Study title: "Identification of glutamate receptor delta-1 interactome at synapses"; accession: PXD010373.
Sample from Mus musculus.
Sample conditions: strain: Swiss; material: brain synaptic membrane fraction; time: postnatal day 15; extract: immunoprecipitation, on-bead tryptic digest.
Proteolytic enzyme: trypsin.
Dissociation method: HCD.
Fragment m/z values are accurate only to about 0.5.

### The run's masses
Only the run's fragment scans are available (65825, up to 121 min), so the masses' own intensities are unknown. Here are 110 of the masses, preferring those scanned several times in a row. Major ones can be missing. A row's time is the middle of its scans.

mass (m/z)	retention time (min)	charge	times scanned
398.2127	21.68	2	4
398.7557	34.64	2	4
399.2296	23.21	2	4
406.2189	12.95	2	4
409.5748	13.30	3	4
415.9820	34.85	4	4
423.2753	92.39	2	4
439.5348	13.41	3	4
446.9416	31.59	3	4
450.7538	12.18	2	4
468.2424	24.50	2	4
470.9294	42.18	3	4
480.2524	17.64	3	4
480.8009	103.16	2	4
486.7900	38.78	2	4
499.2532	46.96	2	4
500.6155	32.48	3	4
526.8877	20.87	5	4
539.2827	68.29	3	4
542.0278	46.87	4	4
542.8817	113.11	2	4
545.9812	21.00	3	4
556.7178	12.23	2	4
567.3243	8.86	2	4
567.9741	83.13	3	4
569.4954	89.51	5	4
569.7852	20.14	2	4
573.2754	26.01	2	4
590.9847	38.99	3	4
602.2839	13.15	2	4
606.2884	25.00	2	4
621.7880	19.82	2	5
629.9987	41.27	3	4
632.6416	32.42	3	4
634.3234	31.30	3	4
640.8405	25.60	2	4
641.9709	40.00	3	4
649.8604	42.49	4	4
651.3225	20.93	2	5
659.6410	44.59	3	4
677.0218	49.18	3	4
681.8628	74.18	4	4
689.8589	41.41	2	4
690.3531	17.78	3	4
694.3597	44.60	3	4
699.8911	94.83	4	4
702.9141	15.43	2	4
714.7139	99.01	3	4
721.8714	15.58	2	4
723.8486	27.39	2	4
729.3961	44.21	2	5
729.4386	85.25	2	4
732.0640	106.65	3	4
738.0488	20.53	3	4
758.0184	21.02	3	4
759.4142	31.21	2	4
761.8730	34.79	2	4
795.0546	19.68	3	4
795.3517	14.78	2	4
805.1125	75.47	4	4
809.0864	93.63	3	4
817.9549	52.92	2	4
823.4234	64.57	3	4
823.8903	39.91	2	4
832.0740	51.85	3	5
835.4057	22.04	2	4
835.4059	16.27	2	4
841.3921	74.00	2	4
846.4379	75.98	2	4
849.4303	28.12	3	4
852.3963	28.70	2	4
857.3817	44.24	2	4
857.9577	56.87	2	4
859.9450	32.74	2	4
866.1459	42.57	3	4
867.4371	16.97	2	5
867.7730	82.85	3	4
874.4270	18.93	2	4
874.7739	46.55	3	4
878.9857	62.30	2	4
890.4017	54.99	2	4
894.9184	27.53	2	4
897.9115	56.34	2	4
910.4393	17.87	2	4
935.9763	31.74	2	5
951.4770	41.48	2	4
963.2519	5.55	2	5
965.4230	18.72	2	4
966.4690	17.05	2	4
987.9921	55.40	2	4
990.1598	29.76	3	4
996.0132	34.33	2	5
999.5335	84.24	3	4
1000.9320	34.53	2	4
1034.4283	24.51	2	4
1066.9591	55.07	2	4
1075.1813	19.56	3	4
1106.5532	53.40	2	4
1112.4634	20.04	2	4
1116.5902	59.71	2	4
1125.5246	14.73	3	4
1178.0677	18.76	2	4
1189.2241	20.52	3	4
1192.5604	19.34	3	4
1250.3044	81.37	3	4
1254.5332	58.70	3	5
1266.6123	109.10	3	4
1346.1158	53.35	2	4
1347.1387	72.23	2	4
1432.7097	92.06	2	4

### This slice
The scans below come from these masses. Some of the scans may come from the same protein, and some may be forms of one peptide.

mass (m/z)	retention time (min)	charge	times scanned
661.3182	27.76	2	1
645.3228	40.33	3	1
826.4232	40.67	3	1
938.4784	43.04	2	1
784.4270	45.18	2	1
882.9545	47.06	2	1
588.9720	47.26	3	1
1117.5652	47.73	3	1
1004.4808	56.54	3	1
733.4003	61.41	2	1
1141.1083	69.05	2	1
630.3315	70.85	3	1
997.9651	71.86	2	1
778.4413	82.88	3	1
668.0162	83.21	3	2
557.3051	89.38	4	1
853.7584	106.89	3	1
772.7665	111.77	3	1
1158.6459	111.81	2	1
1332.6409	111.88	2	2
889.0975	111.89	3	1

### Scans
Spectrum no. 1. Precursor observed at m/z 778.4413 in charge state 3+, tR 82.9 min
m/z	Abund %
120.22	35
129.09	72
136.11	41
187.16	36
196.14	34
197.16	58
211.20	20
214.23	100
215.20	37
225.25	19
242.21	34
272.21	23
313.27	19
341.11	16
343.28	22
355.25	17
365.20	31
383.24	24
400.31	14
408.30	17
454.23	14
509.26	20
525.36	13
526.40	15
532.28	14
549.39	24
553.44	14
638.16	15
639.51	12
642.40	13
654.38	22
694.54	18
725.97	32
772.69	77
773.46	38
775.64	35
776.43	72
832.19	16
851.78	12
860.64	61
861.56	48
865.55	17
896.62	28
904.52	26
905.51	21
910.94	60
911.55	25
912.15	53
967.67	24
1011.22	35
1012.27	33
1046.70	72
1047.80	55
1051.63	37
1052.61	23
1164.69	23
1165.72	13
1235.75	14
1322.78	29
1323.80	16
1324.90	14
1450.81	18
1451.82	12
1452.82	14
Candidate sequences:
1. QIASLTGLVQSALFKGPITSSSK (99%)
Fragment ions: y(4) (408.30) | y(5) (509.26) | y(8) (776.43) | y(9) (904.52) | y(10) (1051.63) | y(10)^2 (526.40) | y(11) (1164.69) | y(12) (1235.75) | y(13) (1322.78) | y(14) (1450.81) | y(14)^2 (725.97) | y(15)^2 (775.64) | y(16)^2 (832.19) | y(17)^2 (860.64) | y(18)^2 (910.94) | y(19)^2 (967.67) | y(20)^2 (1011.22) | y(21)^2 (1046.70) | b(2) (242.21) | b(3) (313.27) | b(4) (400.31) | y(1)-H2O (129.09) | b(2)-NH3 (225.25) | b(4)-NH3 (383.24) | b(7)-NH3 (654.38) | b(9)-H2O (865.55) | a(2) (214.23) | precursor-H2O^3 (772.69) | immonium F (120.22) | y(10) iso1 (1052.61) | y(11) iso1 (1165.72) | y(13) iso1 (1323.80) | y(14) iso1 (1451.82)

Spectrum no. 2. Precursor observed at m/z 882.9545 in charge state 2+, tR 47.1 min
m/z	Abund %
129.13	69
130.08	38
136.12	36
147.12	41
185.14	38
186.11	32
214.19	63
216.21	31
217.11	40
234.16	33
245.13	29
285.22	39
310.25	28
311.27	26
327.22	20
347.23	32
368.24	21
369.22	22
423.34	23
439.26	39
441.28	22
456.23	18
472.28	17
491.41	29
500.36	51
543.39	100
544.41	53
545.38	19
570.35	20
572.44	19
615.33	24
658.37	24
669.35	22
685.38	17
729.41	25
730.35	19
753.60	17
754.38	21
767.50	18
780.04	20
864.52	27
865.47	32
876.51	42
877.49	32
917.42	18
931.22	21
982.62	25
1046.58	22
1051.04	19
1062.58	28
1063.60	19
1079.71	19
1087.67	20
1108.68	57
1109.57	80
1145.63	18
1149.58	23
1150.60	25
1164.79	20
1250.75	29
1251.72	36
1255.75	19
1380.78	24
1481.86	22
Candidate sequences:
1. AAAATETSSVFADPVISK (99%)
Fragment ions: y(1) (147.12) | y(2) (234.16) | y(3) (347.23) | y(5) (543.39) | y(6) (658.37) | y(7) (729.41) | y(8) (876.51) | y(10) (1062.58) | y(11) (1149.58) | y(12) (1250.75) | b(3) (214.19) | b(4) (285.22) | y(1)-H2O (129.13) | y(2)-H2O (216.21) | y(2)-NH3 (217.11) | y(15)-H2O^2 (767.50) | b(5)-H2O (368.24) | b(5)-NH3 (369.22) | b(8)-H2O (685.38) | y(10) iso1 (1063.60)

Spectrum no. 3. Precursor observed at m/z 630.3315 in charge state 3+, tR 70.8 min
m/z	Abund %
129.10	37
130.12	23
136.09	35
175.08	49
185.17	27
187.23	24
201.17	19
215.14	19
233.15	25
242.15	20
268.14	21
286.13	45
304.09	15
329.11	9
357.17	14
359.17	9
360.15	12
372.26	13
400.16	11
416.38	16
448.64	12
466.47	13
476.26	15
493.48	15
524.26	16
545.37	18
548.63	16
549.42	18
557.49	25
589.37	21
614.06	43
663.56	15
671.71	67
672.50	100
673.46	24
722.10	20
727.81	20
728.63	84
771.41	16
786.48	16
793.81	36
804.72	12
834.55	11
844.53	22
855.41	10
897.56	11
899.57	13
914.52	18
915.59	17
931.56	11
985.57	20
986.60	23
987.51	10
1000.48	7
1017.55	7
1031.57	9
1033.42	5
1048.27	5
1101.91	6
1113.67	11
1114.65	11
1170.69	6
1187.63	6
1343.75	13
Candidate sequences:
1. DSTMLDLQAQLKELQR (99%)
Fragment ions: y(1) (175.08) | y(3) (416.38) | y(4) (545.37) | y(6) (786.48) | y(7) (914.52) | y(8) (985.57) | y(8)^2 (493.48) | y(9) (1113.67) | y(9)^2 (557.49) | y(9)^3 (372.26) | y(10)^2 (614.06) | y(11)^2 (671.71) | y(12)^2 (727.81) | b(3) (304.09) | b(12)^2 (672.50) | y(7)-NH3 (897.56) | b(3)-H2O or y(2)-NH3 (286.13) | b(14)^2 or y(13)^2 (793.81)

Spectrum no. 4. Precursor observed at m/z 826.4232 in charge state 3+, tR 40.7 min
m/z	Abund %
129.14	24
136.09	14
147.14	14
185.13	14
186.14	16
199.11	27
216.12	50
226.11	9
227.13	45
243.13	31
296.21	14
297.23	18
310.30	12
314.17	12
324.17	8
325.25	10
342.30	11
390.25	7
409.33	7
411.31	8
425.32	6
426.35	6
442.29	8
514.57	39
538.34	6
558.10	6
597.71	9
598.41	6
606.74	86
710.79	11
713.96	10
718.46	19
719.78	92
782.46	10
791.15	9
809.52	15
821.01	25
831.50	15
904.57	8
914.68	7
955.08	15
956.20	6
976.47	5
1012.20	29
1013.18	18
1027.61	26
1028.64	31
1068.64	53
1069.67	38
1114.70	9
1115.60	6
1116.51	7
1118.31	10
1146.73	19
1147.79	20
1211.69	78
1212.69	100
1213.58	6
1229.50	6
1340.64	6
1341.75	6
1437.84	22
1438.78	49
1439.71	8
Candidate sequences:
1. ANGVLNTEDREEEIKQIEVYK (99%)
Fragment ions: y(1) (147.14) | y(2) (310.30) | y(3) (409.33) | y(4) (538.34) | y(6)^2 (390.25) | y(14)^2 (904.57) | y(15)^2 (955.08) | y(16)^2 (1012.20) | y(17)^2 (1068.64) | y(18)^2 (1118.31) | y(19)^2 (1146.73) | b(2) (186.14) | b(3) (243.13) | b(4) (342.30) | y(1)-H2O (129.14) | b(3)-NH3 (226.11) | b(4)-H2O (324.17) | b(4)-NH3 (325.25) | a(4) (314.17) | y(12)^2 or b(8)-NH3 (782.46) | immonium Y (136.09)

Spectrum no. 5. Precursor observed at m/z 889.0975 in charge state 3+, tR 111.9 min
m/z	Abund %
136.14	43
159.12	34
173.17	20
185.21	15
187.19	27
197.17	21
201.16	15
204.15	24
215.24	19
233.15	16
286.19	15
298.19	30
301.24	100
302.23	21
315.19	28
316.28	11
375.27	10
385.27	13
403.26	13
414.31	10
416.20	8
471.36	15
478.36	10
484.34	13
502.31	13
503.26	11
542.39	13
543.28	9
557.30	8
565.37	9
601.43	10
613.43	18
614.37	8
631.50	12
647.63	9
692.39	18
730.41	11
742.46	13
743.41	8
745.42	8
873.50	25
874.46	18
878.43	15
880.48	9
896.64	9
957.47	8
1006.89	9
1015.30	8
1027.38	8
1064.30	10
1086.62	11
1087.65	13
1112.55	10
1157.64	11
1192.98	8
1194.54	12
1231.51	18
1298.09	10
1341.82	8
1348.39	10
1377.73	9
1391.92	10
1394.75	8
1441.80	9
Candidate sequences:
1. WQYDVWSNDVTLANVMEAAGLPGK picked at isotope +1 (99%)
Fragment ions: y(2) (204.15) | y(3) (301.24) | y(4) (414.31) | y(5) (471.36) | y(6) (542.39) | y(7) (613.43) | y(8) (742.46) | y(9) (873.50) | y(11) (1086.62) | y(12) (1157.64) | b(2) (315.19) | b(3) (478.36) | b(5) (692.39) | b(6) (878.43) | b(9) (1194.54) | b(11) (1394.75) | b(15)^2 (896.64) | y(2)-NH3 (187.19) | b(2)-NH3 (298.19) | b(12)-H2O^2 (745.42) | immonium Y (136.14) | immonium W (159.12) | y(7) iso1 (614.37) | y(8) iso1 (743.41) | y(9) iso1 (874.46)

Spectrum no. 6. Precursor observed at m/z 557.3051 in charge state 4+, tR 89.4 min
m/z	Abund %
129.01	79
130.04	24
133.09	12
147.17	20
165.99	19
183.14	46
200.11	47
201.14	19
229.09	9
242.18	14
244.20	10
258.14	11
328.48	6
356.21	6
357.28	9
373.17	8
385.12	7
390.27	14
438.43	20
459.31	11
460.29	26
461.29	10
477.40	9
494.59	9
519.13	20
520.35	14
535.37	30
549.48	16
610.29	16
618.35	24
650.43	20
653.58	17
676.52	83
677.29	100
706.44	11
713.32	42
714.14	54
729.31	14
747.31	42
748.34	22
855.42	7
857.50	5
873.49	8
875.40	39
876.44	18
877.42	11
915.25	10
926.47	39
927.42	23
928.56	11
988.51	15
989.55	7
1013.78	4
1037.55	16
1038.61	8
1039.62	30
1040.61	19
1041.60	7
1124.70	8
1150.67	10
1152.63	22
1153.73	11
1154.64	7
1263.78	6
Candidate sequences:
1. AQAEVDRLLEILKEVENEK (99%)
Fragment ions: y(1) (147.17) | y(3) (390.27) | y(4) (519.13) | y(5) (618.35) | y(6) (747.31) | y(7) (875.40) | y(7)^2 (438.43) | y(8) (988.51) | b(2) (200.11) | b(12)^2 (676.52) | y(1)-H2O (129.01) | y(2)-H2O (258.14) | y(3)-NH3 (373.17) | y(7)-H2O (857.50) | b(2)-NH3 (183.14) | y(6)-H2O or y(12)^2 (729.31) | y(6) iso1 (748.34) | y(7) iso1 (876.44) | y(8) iso1 (989.55)

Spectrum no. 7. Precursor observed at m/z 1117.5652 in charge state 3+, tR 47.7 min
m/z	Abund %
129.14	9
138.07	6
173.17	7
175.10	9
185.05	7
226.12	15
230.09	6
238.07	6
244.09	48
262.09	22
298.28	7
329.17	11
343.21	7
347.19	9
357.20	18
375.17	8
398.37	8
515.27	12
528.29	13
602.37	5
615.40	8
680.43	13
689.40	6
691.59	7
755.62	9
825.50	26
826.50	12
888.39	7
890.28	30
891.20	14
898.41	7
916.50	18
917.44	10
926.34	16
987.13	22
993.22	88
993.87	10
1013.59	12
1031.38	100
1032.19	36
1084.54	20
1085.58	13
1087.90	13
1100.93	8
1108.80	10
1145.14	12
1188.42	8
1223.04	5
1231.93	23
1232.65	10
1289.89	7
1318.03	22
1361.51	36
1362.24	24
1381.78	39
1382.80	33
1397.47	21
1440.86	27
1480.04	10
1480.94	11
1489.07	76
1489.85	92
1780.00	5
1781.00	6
Candidate sequences:
1. SSSLPSASGDSSNLPNAPATKPSIASTPLSPQAGR (99%)
Fragment ions: y(5) (528.29) | y(6) (615.40) | y(8) (825.50) | y(9) (926.34) | y(10) (1013.59) | y(11) (1084.54) | y(14) (1381.78) | y(14)^2 (691.59) | y(15)^2 (755.62) | y(18)^2 (890.28) | y(21)^2 (1031.38) | y(22)^2 (1087.90) | y(24)^2 (1188.42) | y(25)^2 (1231.93) | y(27)^2 (1318.03) | y(28)^2 (1361.51) | y(31)^2 (1489.07) | y(31)^3 (993.22) | b(3) (262.09) | b(4) (375.17) | y(19)-H2O^2 (916.50) | b(3)-H2O (244.09) | b(4)-H2O (357.20) | a(4) (347.19) | a(7) (602.37) | a(8) (689.40) | y(1) or b(2) (175.10) | y(8) iso1 (826.50) | y(11) iso1 (1085.58) | y(14) iso1 (1382.80)

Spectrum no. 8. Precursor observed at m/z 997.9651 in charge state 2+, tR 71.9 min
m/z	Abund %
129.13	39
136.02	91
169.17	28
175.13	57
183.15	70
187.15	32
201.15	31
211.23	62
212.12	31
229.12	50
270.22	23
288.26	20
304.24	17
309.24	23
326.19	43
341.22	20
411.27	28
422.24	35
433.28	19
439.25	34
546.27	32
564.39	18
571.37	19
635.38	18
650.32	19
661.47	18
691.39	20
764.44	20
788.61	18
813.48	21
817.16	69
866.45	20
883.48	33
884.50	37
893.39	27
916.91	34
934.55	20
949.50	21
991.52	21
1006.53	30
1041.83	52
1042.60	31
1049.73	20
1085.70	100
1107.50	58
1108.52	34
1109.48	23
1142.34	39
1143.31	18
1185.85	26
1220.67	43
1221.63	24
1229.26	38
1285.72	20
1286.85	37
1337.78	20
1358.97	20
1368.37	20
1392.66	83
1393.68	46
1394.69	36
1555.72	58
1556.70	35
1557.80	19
Candidate sequences:
1. NNPLYGDITLEEAMEER picked at isotope +1 (99%)
Fragment ions: y(1) (175.13) | y(2) (304.24) | y(3) (433.28) | y(4) (564.39) | y(5) (635.38) | y(6) (764.44) | y(7) (893.39) | y(8) (1006.53) | y(9) (1107.50) | y(10) (1220.67) | y(12) (1392.66) | y(13) (1555.72) | y(15)^2 (883.48) | b(2) (229.12) | b(3) (326.19) | b(4) (439.25) | y(4)-H2O (546.27) | b(3)-NH3 (309.24) | b(4)-NH3 (422.24) | a(2) (201.15) | a(4) (411.27) | immonium Y (136.02) | y(9) iso1 (1108.52) | y(10) iso1 (1221.63) | y(12) iso1 (1393.68) | y(13) iso1 (1556.70)

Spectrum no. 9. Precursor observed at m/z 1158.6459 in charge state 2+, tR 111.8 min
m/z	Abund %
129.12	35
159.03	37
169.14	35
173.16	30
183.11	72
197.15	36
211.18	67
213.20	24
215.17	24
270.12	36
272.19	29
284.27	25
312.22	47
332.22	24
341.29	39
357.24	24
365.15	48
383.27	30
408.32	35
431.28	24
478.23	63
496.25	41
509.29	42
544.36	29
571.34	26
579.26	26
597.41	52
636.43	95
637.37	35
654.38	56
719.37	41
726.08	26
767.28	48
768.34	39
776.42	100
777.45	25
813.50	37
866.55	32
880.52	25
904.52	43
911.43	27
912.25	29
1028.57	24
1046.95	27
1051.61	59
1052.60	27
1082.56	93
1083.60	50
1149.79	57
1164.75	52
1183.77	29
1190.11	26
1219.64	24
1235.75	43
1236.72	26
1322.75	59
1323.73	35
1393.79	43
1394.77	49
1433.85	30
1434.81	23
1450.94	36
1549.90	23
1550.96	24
Relative to scan 1, this peptide measures about 17.02 Da lighter. Recurring here: that scan's y(10), y(11), y(12), y(13), y(14), y(14)^2, y(18)^2 and y(21)^2. Moved by the same mass: that scan's b(4) to 383.27.
Candidate sequences:
1. [Gln->pyro-Glu]-QIASLTGLVQSALFKGPITSSSK (99%)
Fragment ions: y(4) (408.32) | y(5) (509.29) | y(7) (719.37) | y(8) (776.42) | y(9) (904.52) | y(10) (1051.61) | y(11) (1164.75) | y(12) (1235.75) | y(13) (1322.75) | y(14) (1450.94) | y(14)^2 (726.08) | y(15) (1549.90) | y(18)^2 (911.43) | y(21)^2 (1046.95) | b(4) (383.27) | b(5) (496.25) | b(6) (597.41) | b(7) (654.38) | b(9) (866.55) | y(1)-H2O (129.12) | b(4)-H2O (365.15) | b(5)-H2O (478.23) | b(6)-H2O (579.26) | b(7)-H2O (636.43) | b(14)-H2O (1394.77) | a(2) (197.15) | precursor-H2O^2 (1149.79) | b(7)-H2O iso1 (637.37) | y(8) iso1 (777.45) | y(10) iso1 (1052.60) | y(12) iso1 (1236.72) | y(13) iso1 (1323.73) | y(15) iso1 (1550.96)

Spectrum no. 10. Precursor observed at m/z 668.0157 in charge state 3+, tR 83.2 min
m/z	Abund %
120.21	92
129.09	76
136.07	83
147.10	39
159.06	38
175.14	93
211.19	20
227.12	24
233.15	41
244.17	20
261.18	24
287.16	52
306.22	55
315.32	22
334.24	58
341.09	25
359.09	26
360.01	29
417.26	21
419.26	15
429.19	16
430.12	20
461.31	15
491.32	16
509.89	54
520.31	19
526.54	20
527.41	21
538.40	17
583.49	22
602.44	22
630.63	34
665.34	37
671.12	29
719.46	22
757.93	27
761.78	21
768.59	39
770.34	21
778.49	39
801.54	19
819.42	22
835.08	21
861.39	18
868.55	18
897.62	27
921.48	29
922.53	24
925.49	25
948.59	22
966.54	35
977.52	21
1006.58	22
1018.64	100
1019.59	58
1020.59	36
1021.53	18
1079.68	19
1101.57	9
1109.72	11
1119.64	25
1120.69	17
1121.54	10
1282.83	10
Candidate sequences:
1. FWLGDTYTPGFDTLLKK (99%)
Fragment ions: y(1) (147.10) | y(5) (602.44) | y(8) (921.48) | y(8)^2 (461.31) | y(9) (1018.64) | y(9)^2 (509.89) | y(10) (1119.64) | y(11) (1282.83) | y(14)^2 (778.49) | y(15)^2 (835.08) | b(2) (334.24) | y(1)-H2O (129.09) | b(3)-H2O (429.19) | a(2) (306.22) | a(3) (419.26) | immonium F (120.21) | immonium Y (136.07) | immonium W (159.06) | y(9) iso1 (1019.59) | y(10) iso1 (1120.69)

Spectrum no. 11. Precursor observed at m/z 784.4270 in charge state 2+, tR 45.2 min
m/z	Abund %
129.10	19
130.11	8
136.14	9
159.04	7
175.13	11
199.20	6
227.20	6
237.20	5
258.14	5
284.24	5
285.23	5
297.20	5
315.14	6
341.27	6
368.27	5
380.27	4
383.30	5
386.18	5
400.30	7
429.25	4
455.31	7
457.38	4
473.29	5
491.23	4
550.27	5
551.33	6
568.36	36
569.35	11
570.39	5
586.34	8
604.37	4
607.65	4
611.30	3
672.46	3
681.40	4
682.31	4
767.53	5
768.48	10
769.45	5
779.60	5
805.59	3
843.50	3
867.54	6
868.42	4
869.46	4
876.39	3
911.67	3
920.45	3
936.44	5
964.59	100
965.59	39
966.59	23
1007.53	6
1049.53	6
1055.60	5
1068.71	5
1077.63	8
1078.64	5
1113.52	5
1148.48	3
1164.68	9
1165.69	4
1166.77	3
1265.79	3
Candidate sequences:
1. ASGSTSLPVSIPAPQR (99%)
Fragment ions: y(1) (175.13) | y(3) (400.30) | y(5) (568.36) | y(6) (681.40) | y(7) (768.48) | y(8) (867.54) | y(9) (964.59) | y(10) (1077.63) | y(11) (1164.68) | b(2) (159.04) | b(6) (491.23) | b(7) (604.37) | y(3)-NH3 (383.30) | y(5)-H2O (550.27) | y(5)-NH3 (551.33) | b(5)-H2O (386.18) | b(6)-H2O (473.29) | b(7)-H2O (586.34) | b(10)-H2O (869.46) | y(5) iso1 (569.35) | y(7) iso1 (769.45) | y(8) iso1 (868.42) | y(9) iso1 (965.59) | y(10) iso1 (1078.64) | y(11) iso1 (1165.69)

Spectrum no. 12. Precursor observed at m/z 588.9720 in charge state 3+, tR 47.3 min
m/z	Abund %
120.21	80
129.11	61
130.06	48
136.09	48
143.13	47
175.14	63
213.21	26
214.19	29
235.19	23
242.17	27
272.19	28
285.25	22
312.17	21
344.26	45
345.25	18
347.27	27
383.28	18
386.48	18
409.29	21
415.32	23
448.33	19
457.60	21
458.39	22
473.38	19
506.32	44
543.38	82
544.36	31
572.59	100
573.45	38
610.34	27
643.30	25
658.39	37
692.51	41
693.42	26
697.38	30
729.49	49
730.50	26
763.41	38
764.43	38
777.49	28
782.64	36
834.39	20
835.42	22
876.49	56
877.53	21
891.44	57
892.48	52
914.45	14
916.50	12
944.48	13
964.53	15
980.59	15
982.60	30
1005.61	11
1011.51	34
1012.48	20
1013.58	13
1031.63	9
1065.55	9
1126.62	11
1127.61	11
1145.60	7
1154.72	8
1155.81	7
Same neutral mass as scan 2, at another charge and at about the same time. Recurring here: scan 2's b(3), b(4), y(3), y(5), y(6), y(7) and y(8).
Candidate sequences:
1. AAAATETSSVFADPVISK (99%)
Fragment ions: y(3) (347.27) | y(5) (543.38) | y(5)^2 (272.19) | y(6) (658.39) | y(7) (729.49) | y(8) (876.49) | b(2) (143.13) | b(3) (214.19) | b(4) (285.25) | y(1)-H2O (129.11) | immonium F (120.21) | y(5) iso1 (544.36) | y(7) iso1 (730.50) | y(8) iso1 (877.53)

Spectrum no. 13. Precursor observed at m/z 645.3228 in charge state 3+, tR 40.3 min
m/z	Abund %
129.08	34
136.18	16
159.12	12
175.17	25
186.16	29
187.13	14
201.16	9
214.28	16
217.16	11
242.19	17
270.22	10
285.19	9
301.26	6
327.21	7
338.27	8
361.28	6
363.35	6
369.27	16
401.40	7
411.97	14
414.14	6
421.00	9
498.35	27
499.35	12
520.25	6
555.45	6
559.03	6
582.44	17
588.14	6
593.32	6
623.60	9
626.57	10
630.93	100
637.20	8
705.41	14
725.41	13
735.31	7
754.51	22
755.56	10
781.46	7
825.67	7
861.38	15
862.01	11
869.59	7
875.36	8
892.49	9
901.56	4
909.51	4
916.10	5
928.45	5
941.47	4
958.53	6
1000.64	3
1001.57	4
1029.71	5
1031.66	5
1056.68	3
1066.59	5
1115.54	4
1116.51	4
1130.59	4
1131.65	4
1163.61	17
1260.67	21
Candidate sequences:
1. NVAMEMKEDFLKPPER (98%)
Fragment ions: y(1) (175.17) | y(3) (401.40) | y(3)^2 (201.16) | y(4) (498.35) | y(5) (626.57) | y(8) (1001.57) | y(9) (1130.59) | y(13)^2 (825.67) | y(14)^2 (861.38) | b(2) (214.28) | b(3) (285.19) | y(7)-NH3 (869.59) | y(15)-H2O^2 (901.56) | a(2) (186.16) | y(4) iso1 (499.35) | y(9) iso1 (1131.65)

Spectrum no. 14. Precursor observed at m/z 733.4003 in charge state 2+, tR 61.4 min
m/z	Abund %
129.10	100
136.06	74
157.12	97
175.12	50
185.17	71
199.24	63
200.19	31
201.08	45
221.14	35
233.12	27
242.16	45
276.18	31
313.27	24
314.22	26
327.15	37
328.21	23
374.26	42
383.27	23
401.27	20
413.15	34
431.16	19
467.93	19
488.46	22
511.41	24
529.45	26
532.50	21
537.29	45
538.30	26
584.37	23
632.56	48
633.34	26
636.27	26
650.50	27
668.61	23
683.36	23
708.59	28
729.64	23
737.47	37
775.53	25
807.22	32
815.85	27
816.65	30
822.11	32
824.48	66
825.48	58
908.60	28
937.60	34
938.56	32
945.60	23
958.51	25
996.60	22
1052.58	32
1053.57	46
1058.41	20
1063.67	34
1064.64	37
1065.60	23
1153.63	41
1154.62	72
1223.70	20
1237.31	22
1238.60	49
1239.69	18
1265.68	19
Candidate sequences:
1. ALQTDISSLYNLK (99%)
Fragment ions: y(3) (374.26) | y(4) (537.29) | y(5) (650.50) | y(6) (737.47) | y(7) (824.48) | y(8) (937.60) | y(9) (1052.58) | y(10) (1153.63) | b(2) (185.17) | b(3) (313.27) | b(5) (529.45) | y(1)-H2O (129.10) | y(2)-H2O (242.16) | b(5)-H2O (511.41) | a(2) (157.12) | immonium Y (136.06)

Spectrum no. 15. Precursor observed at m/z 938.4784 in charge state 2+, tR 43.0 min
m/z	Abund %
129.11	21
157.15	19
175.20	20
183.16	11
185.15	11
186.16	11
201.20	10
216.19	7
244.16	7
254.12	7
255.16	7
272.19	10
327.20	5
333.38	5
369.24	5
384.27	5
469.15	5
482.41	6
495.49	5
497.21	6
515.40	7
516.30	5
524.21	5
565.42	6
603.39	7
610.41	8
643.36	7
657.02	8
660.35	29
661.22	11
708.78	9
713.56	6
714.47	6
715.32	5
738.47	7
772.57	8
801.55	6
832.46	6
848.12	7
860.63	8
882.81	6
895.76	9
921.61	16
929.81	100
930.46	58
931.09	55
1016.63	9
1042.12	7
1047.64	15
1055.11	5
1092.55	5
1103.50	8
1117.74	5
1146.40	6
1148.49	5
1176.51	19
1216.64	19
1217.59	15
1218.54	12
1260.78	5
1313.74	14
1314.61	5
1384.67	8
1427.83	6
Candidate sequences:
1. RPQYDIWGNTVNVASR (90%)
Fragment ions: y(1) (175.20) | y(3) (333.38) | y(10) (1103.50) | y(11) (1216.64) | b(2) (254.12) | b(5) (660.35) | b(8) (1016.63) | y(1)-H2O (157.15) | y(2)-H2O (244.16) | b(5)-NH3 (643.36) | b(12)-NH3 (1427.83) | a(1) (129.11) | y(8) or y(15)^2 (860.63) | b(11)-NH3 or y(12)-H2O (1313.74) | precursor-H2O^2 (929.81) | precursor-NH3^2 (930.46) | b(5) iso1 (661.22) | y(11) iso1 (1217.59)

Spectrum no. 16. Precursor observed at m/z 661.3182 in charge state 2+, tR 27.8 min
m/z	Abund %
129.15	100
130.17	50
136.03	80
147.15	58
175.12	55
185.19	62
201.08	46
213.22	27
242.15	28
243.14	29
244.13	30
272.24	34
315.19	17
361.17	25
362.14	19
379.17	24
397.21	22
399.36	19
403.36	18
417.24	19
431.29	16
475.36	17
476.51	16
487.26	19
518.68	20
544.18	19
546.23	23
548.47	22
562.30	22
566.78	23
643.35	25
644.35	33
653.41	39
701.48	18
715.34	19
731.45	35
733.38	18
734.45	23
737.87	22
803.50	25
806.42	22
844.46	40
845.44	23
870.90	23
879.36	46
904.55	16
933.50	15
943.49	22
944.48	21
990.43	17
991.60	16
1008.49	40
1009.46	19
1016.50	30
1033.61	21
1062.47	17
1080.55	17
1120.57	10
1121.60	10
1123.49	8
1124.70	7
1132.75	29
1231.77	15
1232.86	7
Candidate sequences:
1. EALETTMEELR (99%)
Fragment ions: y(1) (175.12) | y(3) (417.24) | y(4) (546.23) | y(7) (879.36) | y(8) (1008.49) | y(9) (1121.60) | b(2) (201.08) | b(5) (544.18) | y(8)-H2O (990.43) | b(9)-H2O (1016.50) | y(8) iso1 (1009.46)

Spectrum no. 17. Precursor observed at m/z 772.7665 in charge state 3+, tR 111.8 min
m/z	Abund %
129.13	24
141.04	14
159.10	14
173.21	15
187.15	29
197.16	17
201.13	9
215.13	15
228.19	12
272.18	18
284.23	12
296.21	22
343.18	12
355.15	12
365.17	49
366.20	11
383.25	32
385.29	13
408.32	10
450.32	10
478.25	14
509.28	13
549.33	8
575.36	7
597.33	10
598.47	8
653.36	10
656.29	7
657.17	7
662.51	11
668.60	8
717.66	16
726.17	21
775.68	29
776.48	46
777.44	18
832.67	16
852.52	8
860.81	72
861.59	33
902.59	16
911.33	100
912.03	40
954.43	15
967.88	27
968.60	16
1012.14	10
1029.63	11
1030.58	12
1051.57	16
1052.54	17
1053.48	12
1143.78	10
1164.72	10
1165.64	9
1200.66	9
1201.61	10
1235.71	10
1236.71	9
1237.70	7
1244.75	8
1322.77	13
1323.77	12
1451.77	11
The same neutral mass as scan 9, in a different charge state and at about the same time. Recurring here: scan 9's y(5), y(8), y(10), y(11), y(12), y(13), y(14)^2 and y(18)^2.
Candidate sequences:
1. [Gln->pyro-Glu]-QIASLTGLVQSALFKGPITSSSK (99%)
Fragment ions: y(4) (408.32) | y(5) (509.28) | y(8) (776.48) | y(10) (1051.57) | y(11) (1164.72) | y(12) (1235.71) | y(13) (1322.77) | y(14)^2 (726.17) | y(15)^2 (775.68) | y(17)^2 (860.81) | y(18)^2 (911.33) | y(19)^2 (967.88) | b(3) (296.21) | b(4) (383.25) | b(6) (597.33) | y(1)-H2O (129.13) | y(20)-H2O^3 (668.60) | b(4)-H2O (365.17) | b(5)-H2O (478.25) | a(2) (197.16) | b(4)-H2O iso1 (366.20) | y(8) iso1 (777.44) | y(11) iso1 (1165.64) | y(12) iso1 (1236.71) | y(13) iso1 (1323.77)

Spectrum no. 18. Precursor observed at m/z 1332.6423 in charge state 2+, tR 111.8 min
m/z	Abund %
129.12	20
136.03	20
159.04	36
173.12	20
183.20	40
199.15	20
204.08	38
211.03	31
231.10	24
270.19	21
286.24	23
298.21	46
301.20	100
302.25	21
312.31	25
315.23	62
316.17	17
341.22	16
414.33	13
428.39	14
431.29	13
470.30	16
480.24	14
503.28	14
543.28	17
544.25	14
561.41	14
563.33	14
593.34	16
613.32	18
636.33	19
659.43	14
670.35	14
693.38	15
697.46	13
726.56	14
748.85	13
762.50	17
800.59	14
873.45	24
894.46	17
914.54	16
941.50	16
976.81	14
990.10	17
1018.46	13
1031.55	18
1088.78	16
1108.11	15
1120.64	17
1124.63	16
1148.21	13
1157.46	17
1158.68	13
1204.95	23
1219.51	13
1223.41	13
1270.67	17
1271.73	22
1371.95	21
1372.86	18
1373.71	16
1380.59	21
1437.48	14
Candidate sequences:
1. WQYDVWSNDVTLANVMEAAGLPGK (90%)
Fragment ions: y(2) (204.08) | y(3) (301.20) | y(4) (414.33) | y(7) (613.32) | y(9) (873.45) | y(12) (1157.46) | y(13) (1270.67) | y(14) (1371.95) | b(2) (315.23) | b(4) (593.34) | y(1)-H2O (129.12) | b(2)-NH3 (298.21) | immonium Y (136.03) | y(14) iso1 (1372.86)

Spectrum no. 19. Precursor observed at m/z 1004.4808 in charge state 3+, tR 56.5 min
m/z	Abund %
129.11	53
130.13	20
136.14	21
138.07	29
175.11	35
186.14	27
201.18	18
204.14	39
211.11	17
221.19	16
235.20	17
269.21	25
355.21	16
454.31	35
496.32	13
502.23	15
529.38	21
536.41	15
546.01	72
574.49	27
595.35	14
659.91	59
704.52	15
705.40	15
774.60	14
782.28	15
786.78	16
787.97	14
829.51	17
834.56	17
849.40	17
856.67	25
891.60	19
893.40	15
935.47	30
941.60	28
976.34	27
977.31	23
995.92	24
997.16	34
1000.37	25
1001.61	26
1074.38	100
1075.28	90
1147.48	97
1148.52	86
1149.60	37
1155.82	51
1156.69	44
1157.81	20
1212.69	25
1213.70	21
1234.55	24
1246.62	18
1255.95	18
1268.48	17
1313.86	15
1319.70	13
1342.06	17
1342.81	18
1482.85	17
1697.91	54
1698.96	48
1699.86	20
Candidate sequences:
1. GSGQGDSLYPVGYLDKQVPDTSVQETDR (90%)
Fragment ions: y(1) (175.11) | y(7) (834.56) | y(8) (935.47) | y(10) (1147.48) | y(10)^2 (574.49) | y(17)^2 (976.34) | y(19)^2 (1074.38) | y(20)^2 (1155.82) | y(22)^2 (1255.95) | y(24)^2 (1342.06) | b(6) or y(4)-H2O (502.23) | y(11) or b(24)^2 (1246.62) | immonium Y (136.14) | y(10) iso1 (1148.52)

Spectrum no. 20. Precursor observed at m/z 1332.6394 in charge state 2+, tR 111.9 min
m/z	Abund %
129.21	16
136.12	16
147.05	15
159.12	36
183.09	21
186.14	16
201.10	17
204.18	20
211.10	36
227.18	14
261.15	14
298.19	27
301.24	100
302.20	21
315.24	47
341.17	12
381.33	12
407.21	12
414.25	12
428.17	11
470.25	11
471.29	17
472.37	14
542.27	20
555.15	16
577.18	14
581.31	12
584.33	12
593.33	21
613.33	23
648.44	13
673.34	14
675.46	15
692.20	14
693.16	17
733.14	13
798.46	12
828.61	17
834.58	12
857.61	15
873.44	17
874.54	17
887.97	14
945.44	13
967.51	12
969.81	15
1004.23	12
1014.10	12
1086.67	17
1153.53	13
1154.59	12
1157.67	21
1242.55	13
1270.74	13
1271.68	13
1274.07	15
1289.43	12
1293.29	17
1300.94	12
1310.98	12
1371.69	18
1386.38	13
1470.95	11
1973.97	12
The same precursor as scan 18 and at about the same time. Recurring here: scan 18's y(2), y(3), y(4), y(7), y(9), y(12), y(13) and y(14).
Candidate sequences:
1. WQYDVWSNDVTLANVMEAAGLPGK (99%)
Fragment ions: y(1) (147.05) | y(2) (204.18) | y(3) (301.24) | y(4) (414.25) | y(5) (471.29) | y(6) (542.27) | y(7) (613.33) | y(9) (873.44) | y(11) (1086.67) | y(12) (1157.67) | y(13) (1270.74) | y(14) (1371.69) | y(15) (1470.95) | b(2) (315.24) | b(4) (593.33) | b(5) (692.20) | y(1)-H2O (129.21) | y(2)-H2O (186.14) | b(2)-NH3 (298.19) | b(5)-NH3 (675.46) | immonium Y (136.12)

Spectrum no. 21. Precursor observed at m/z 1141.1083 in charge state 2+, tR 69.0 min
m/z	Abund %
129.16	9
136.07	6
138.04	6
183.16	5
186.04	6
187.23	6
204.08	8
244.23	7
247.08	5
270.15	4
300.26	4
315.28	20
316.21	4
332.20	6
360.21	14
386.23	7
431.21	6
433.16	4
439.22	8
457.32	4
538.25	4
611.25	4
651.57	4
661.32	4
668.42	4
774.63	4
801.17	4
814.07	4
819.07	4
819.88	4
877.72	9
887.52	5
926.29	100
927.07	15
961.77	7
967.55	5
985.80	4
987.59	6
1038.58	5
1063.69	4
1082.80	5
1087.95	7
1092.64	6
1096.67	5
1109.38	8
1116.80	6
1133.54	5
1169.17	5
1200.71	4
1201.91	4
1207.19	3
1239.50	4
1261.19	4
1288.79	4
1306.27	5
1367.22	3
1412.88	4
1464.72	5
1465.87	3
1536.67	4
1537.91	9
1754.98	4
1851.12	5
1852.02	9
Candidate sequences:
1. MDLAPPEDVLLTKETELAPAK (90%)
Fragment ions: y(3) (315.28) | y(4) (386.23) | y(11) (1200.71) | y(13) (1412.88) | y(16)^2 (877.72) | y(17) (1851.12) | y(17)^2 (926.29) | y(18)^2 (961.77) | b(2) (247.08) | b(3) (360.21) | b(4) (431.21) | y(1)-H2O (129.16) | b(10)-H2O (1063.69) | a(3) (332.20) | a(16) (1754.98) | y(11) iso1 (1201.91)

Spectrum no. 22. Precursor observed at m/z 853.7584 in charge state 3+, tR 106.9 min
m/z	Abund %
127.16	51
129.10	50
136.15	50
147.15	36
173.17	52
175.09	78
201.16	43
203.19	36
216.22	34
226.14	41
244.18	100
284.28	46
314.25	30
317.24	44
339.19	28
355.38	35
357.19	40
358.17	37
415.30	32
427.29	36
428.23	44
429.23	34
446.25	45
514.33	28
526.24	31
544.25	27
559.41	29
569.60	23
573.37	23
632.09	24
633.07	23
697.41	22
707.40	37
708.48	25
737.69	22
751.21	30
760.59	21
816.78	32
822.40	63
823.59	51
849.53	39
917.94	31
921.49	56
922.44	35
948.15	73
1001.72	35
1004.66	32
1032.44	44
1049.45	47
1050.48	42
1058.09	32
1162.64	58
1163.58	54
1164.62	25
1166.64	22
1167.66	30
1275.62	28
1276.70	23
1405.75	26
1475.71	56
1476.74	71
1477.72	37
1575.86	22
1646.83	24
Candidate sequences:
1. AMNELGGLQAVAELLQVDYEMHK (99%)
Fragment ions: y(1) (147.15) | y(2) (284.28) | y(3) (415.30) | y(4) (544.25) | y(5) (707.40) | y(6) (822.40) | y(7) (921.49) | y(8) (1049.45) | y(9) (1162.64) | y(10) (1275.62) | y(12) (1475.71) | b(2) (203.19) | b(3) (317.24) | b(4) (446.25) | b(5) (559.41) | y(1)-H2O (129.10) | b(4)-H2O (428.23) | b(12)-H2O^2 (569.60) | a(2) (175.09) | immonium Y (136.15) | y(7) iso1 (922.44) | y(10) iso1 (1276.70)

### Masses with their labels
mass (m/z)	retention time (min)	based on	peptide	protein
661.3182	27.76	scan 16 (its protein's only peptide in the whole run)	EALETTMEELR	Crocc2 (rests on one peptide)
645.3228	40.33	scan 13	NVAMEMKEDFLKPPER	Adcy1
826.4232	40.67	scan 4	ANGVLNTEDREEEIKQIEVYK	Erc2
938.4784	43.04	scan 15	RPQYDIWGNTVNVASR	Adcy1
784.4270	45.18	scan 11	ASGSTSLPVSIPAPQR	Apc2
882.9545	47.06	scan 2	AAAATETSSVFADPVISK	Mrps7
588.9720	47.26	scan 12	AAAATETSSVFADPVISK	Mrps7
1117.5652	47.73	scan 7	SSSLPSASGDSSNLPNAPATKPSIASTPLSPQAGR	Skt
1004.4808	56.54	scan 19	GSGQGDSLYPVGYLDKQVPDTSVQETDR	Emc4
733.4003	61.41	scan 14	ALQTDISSLYNLK	Apc2
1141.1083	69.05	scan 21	MDLAPPEDVLLTKETELAPAK	Map4
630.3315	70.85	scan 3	DSTMLDLQAQLKELQR	Erc2
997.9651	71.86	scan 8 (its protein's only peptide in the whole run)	NNPLYGDITLEEAMEER picked at isotope +1	Minar2 (rests on one peptide)
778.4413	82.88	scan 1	QIASLTGLVQSALFKGPITSSSK	Skt
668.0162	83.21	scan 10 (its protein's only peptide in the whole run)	FWLGDTYTPGFDTLLKK	Minar2 (rests on one peptide)
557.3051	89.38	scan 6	AQAEVDRLLEILKEVENEK	Erc2
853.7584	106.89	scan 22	AMNELGGLQAVAELLQVDYEMHK	Apc2
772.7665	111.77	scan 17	[Gln->pyro-Glu]-QIASLTGLVQSALFKGPITSSSK	Skt
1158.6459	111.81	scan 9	[Gln->pyro-Glu]-QIASLTGLVQSALFKGPITSSSK	Skt
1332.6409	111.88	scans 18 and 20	WQYDVWSNDVTLANVMEAAGLPGK	Adcy1
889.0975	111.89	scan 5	WQYDVWSNDVTLANVMEAAGLPGK picked at isotope +1	Adcy1

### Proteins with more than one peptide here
- Scans 1, 7, 9 and 17: 2 peptides of Sickle tail protein (Skt, A2AQ25). These scans cover residues 569-591 and 1814-1848 of its 1946 residues.
- Scans 3, 4 and 6: 3 peptides of ERC protein 2 (Erc2, Q6PH08). These scans cover residues 144-159, 406-426 and 722-740 of its 957 residues.
- Scans 5, 13, 15, 18 and 20: 3 peptides of Adenylate cyclase type 1 (Adcy1, O88444). These scans cover residues 273-288, 413-436 and 992-1007 of its 1118 residues.
- Scans 8 and 10: 2 peptides of Major intrinsically disordered NOTCH2-binding receptor 1-like homolog (Minar2, Q8C4X7). These scans cover residues 93-109 and 142-158 of its 193 residues.
- Scans 11, 14 and 22: 3 peptides of Adenomatous polyposis coli protein 2 (Apc2, Q9Z1K7). These scans cover residues 78-90, 423-445 and 1106-1121 of its 2274 residues.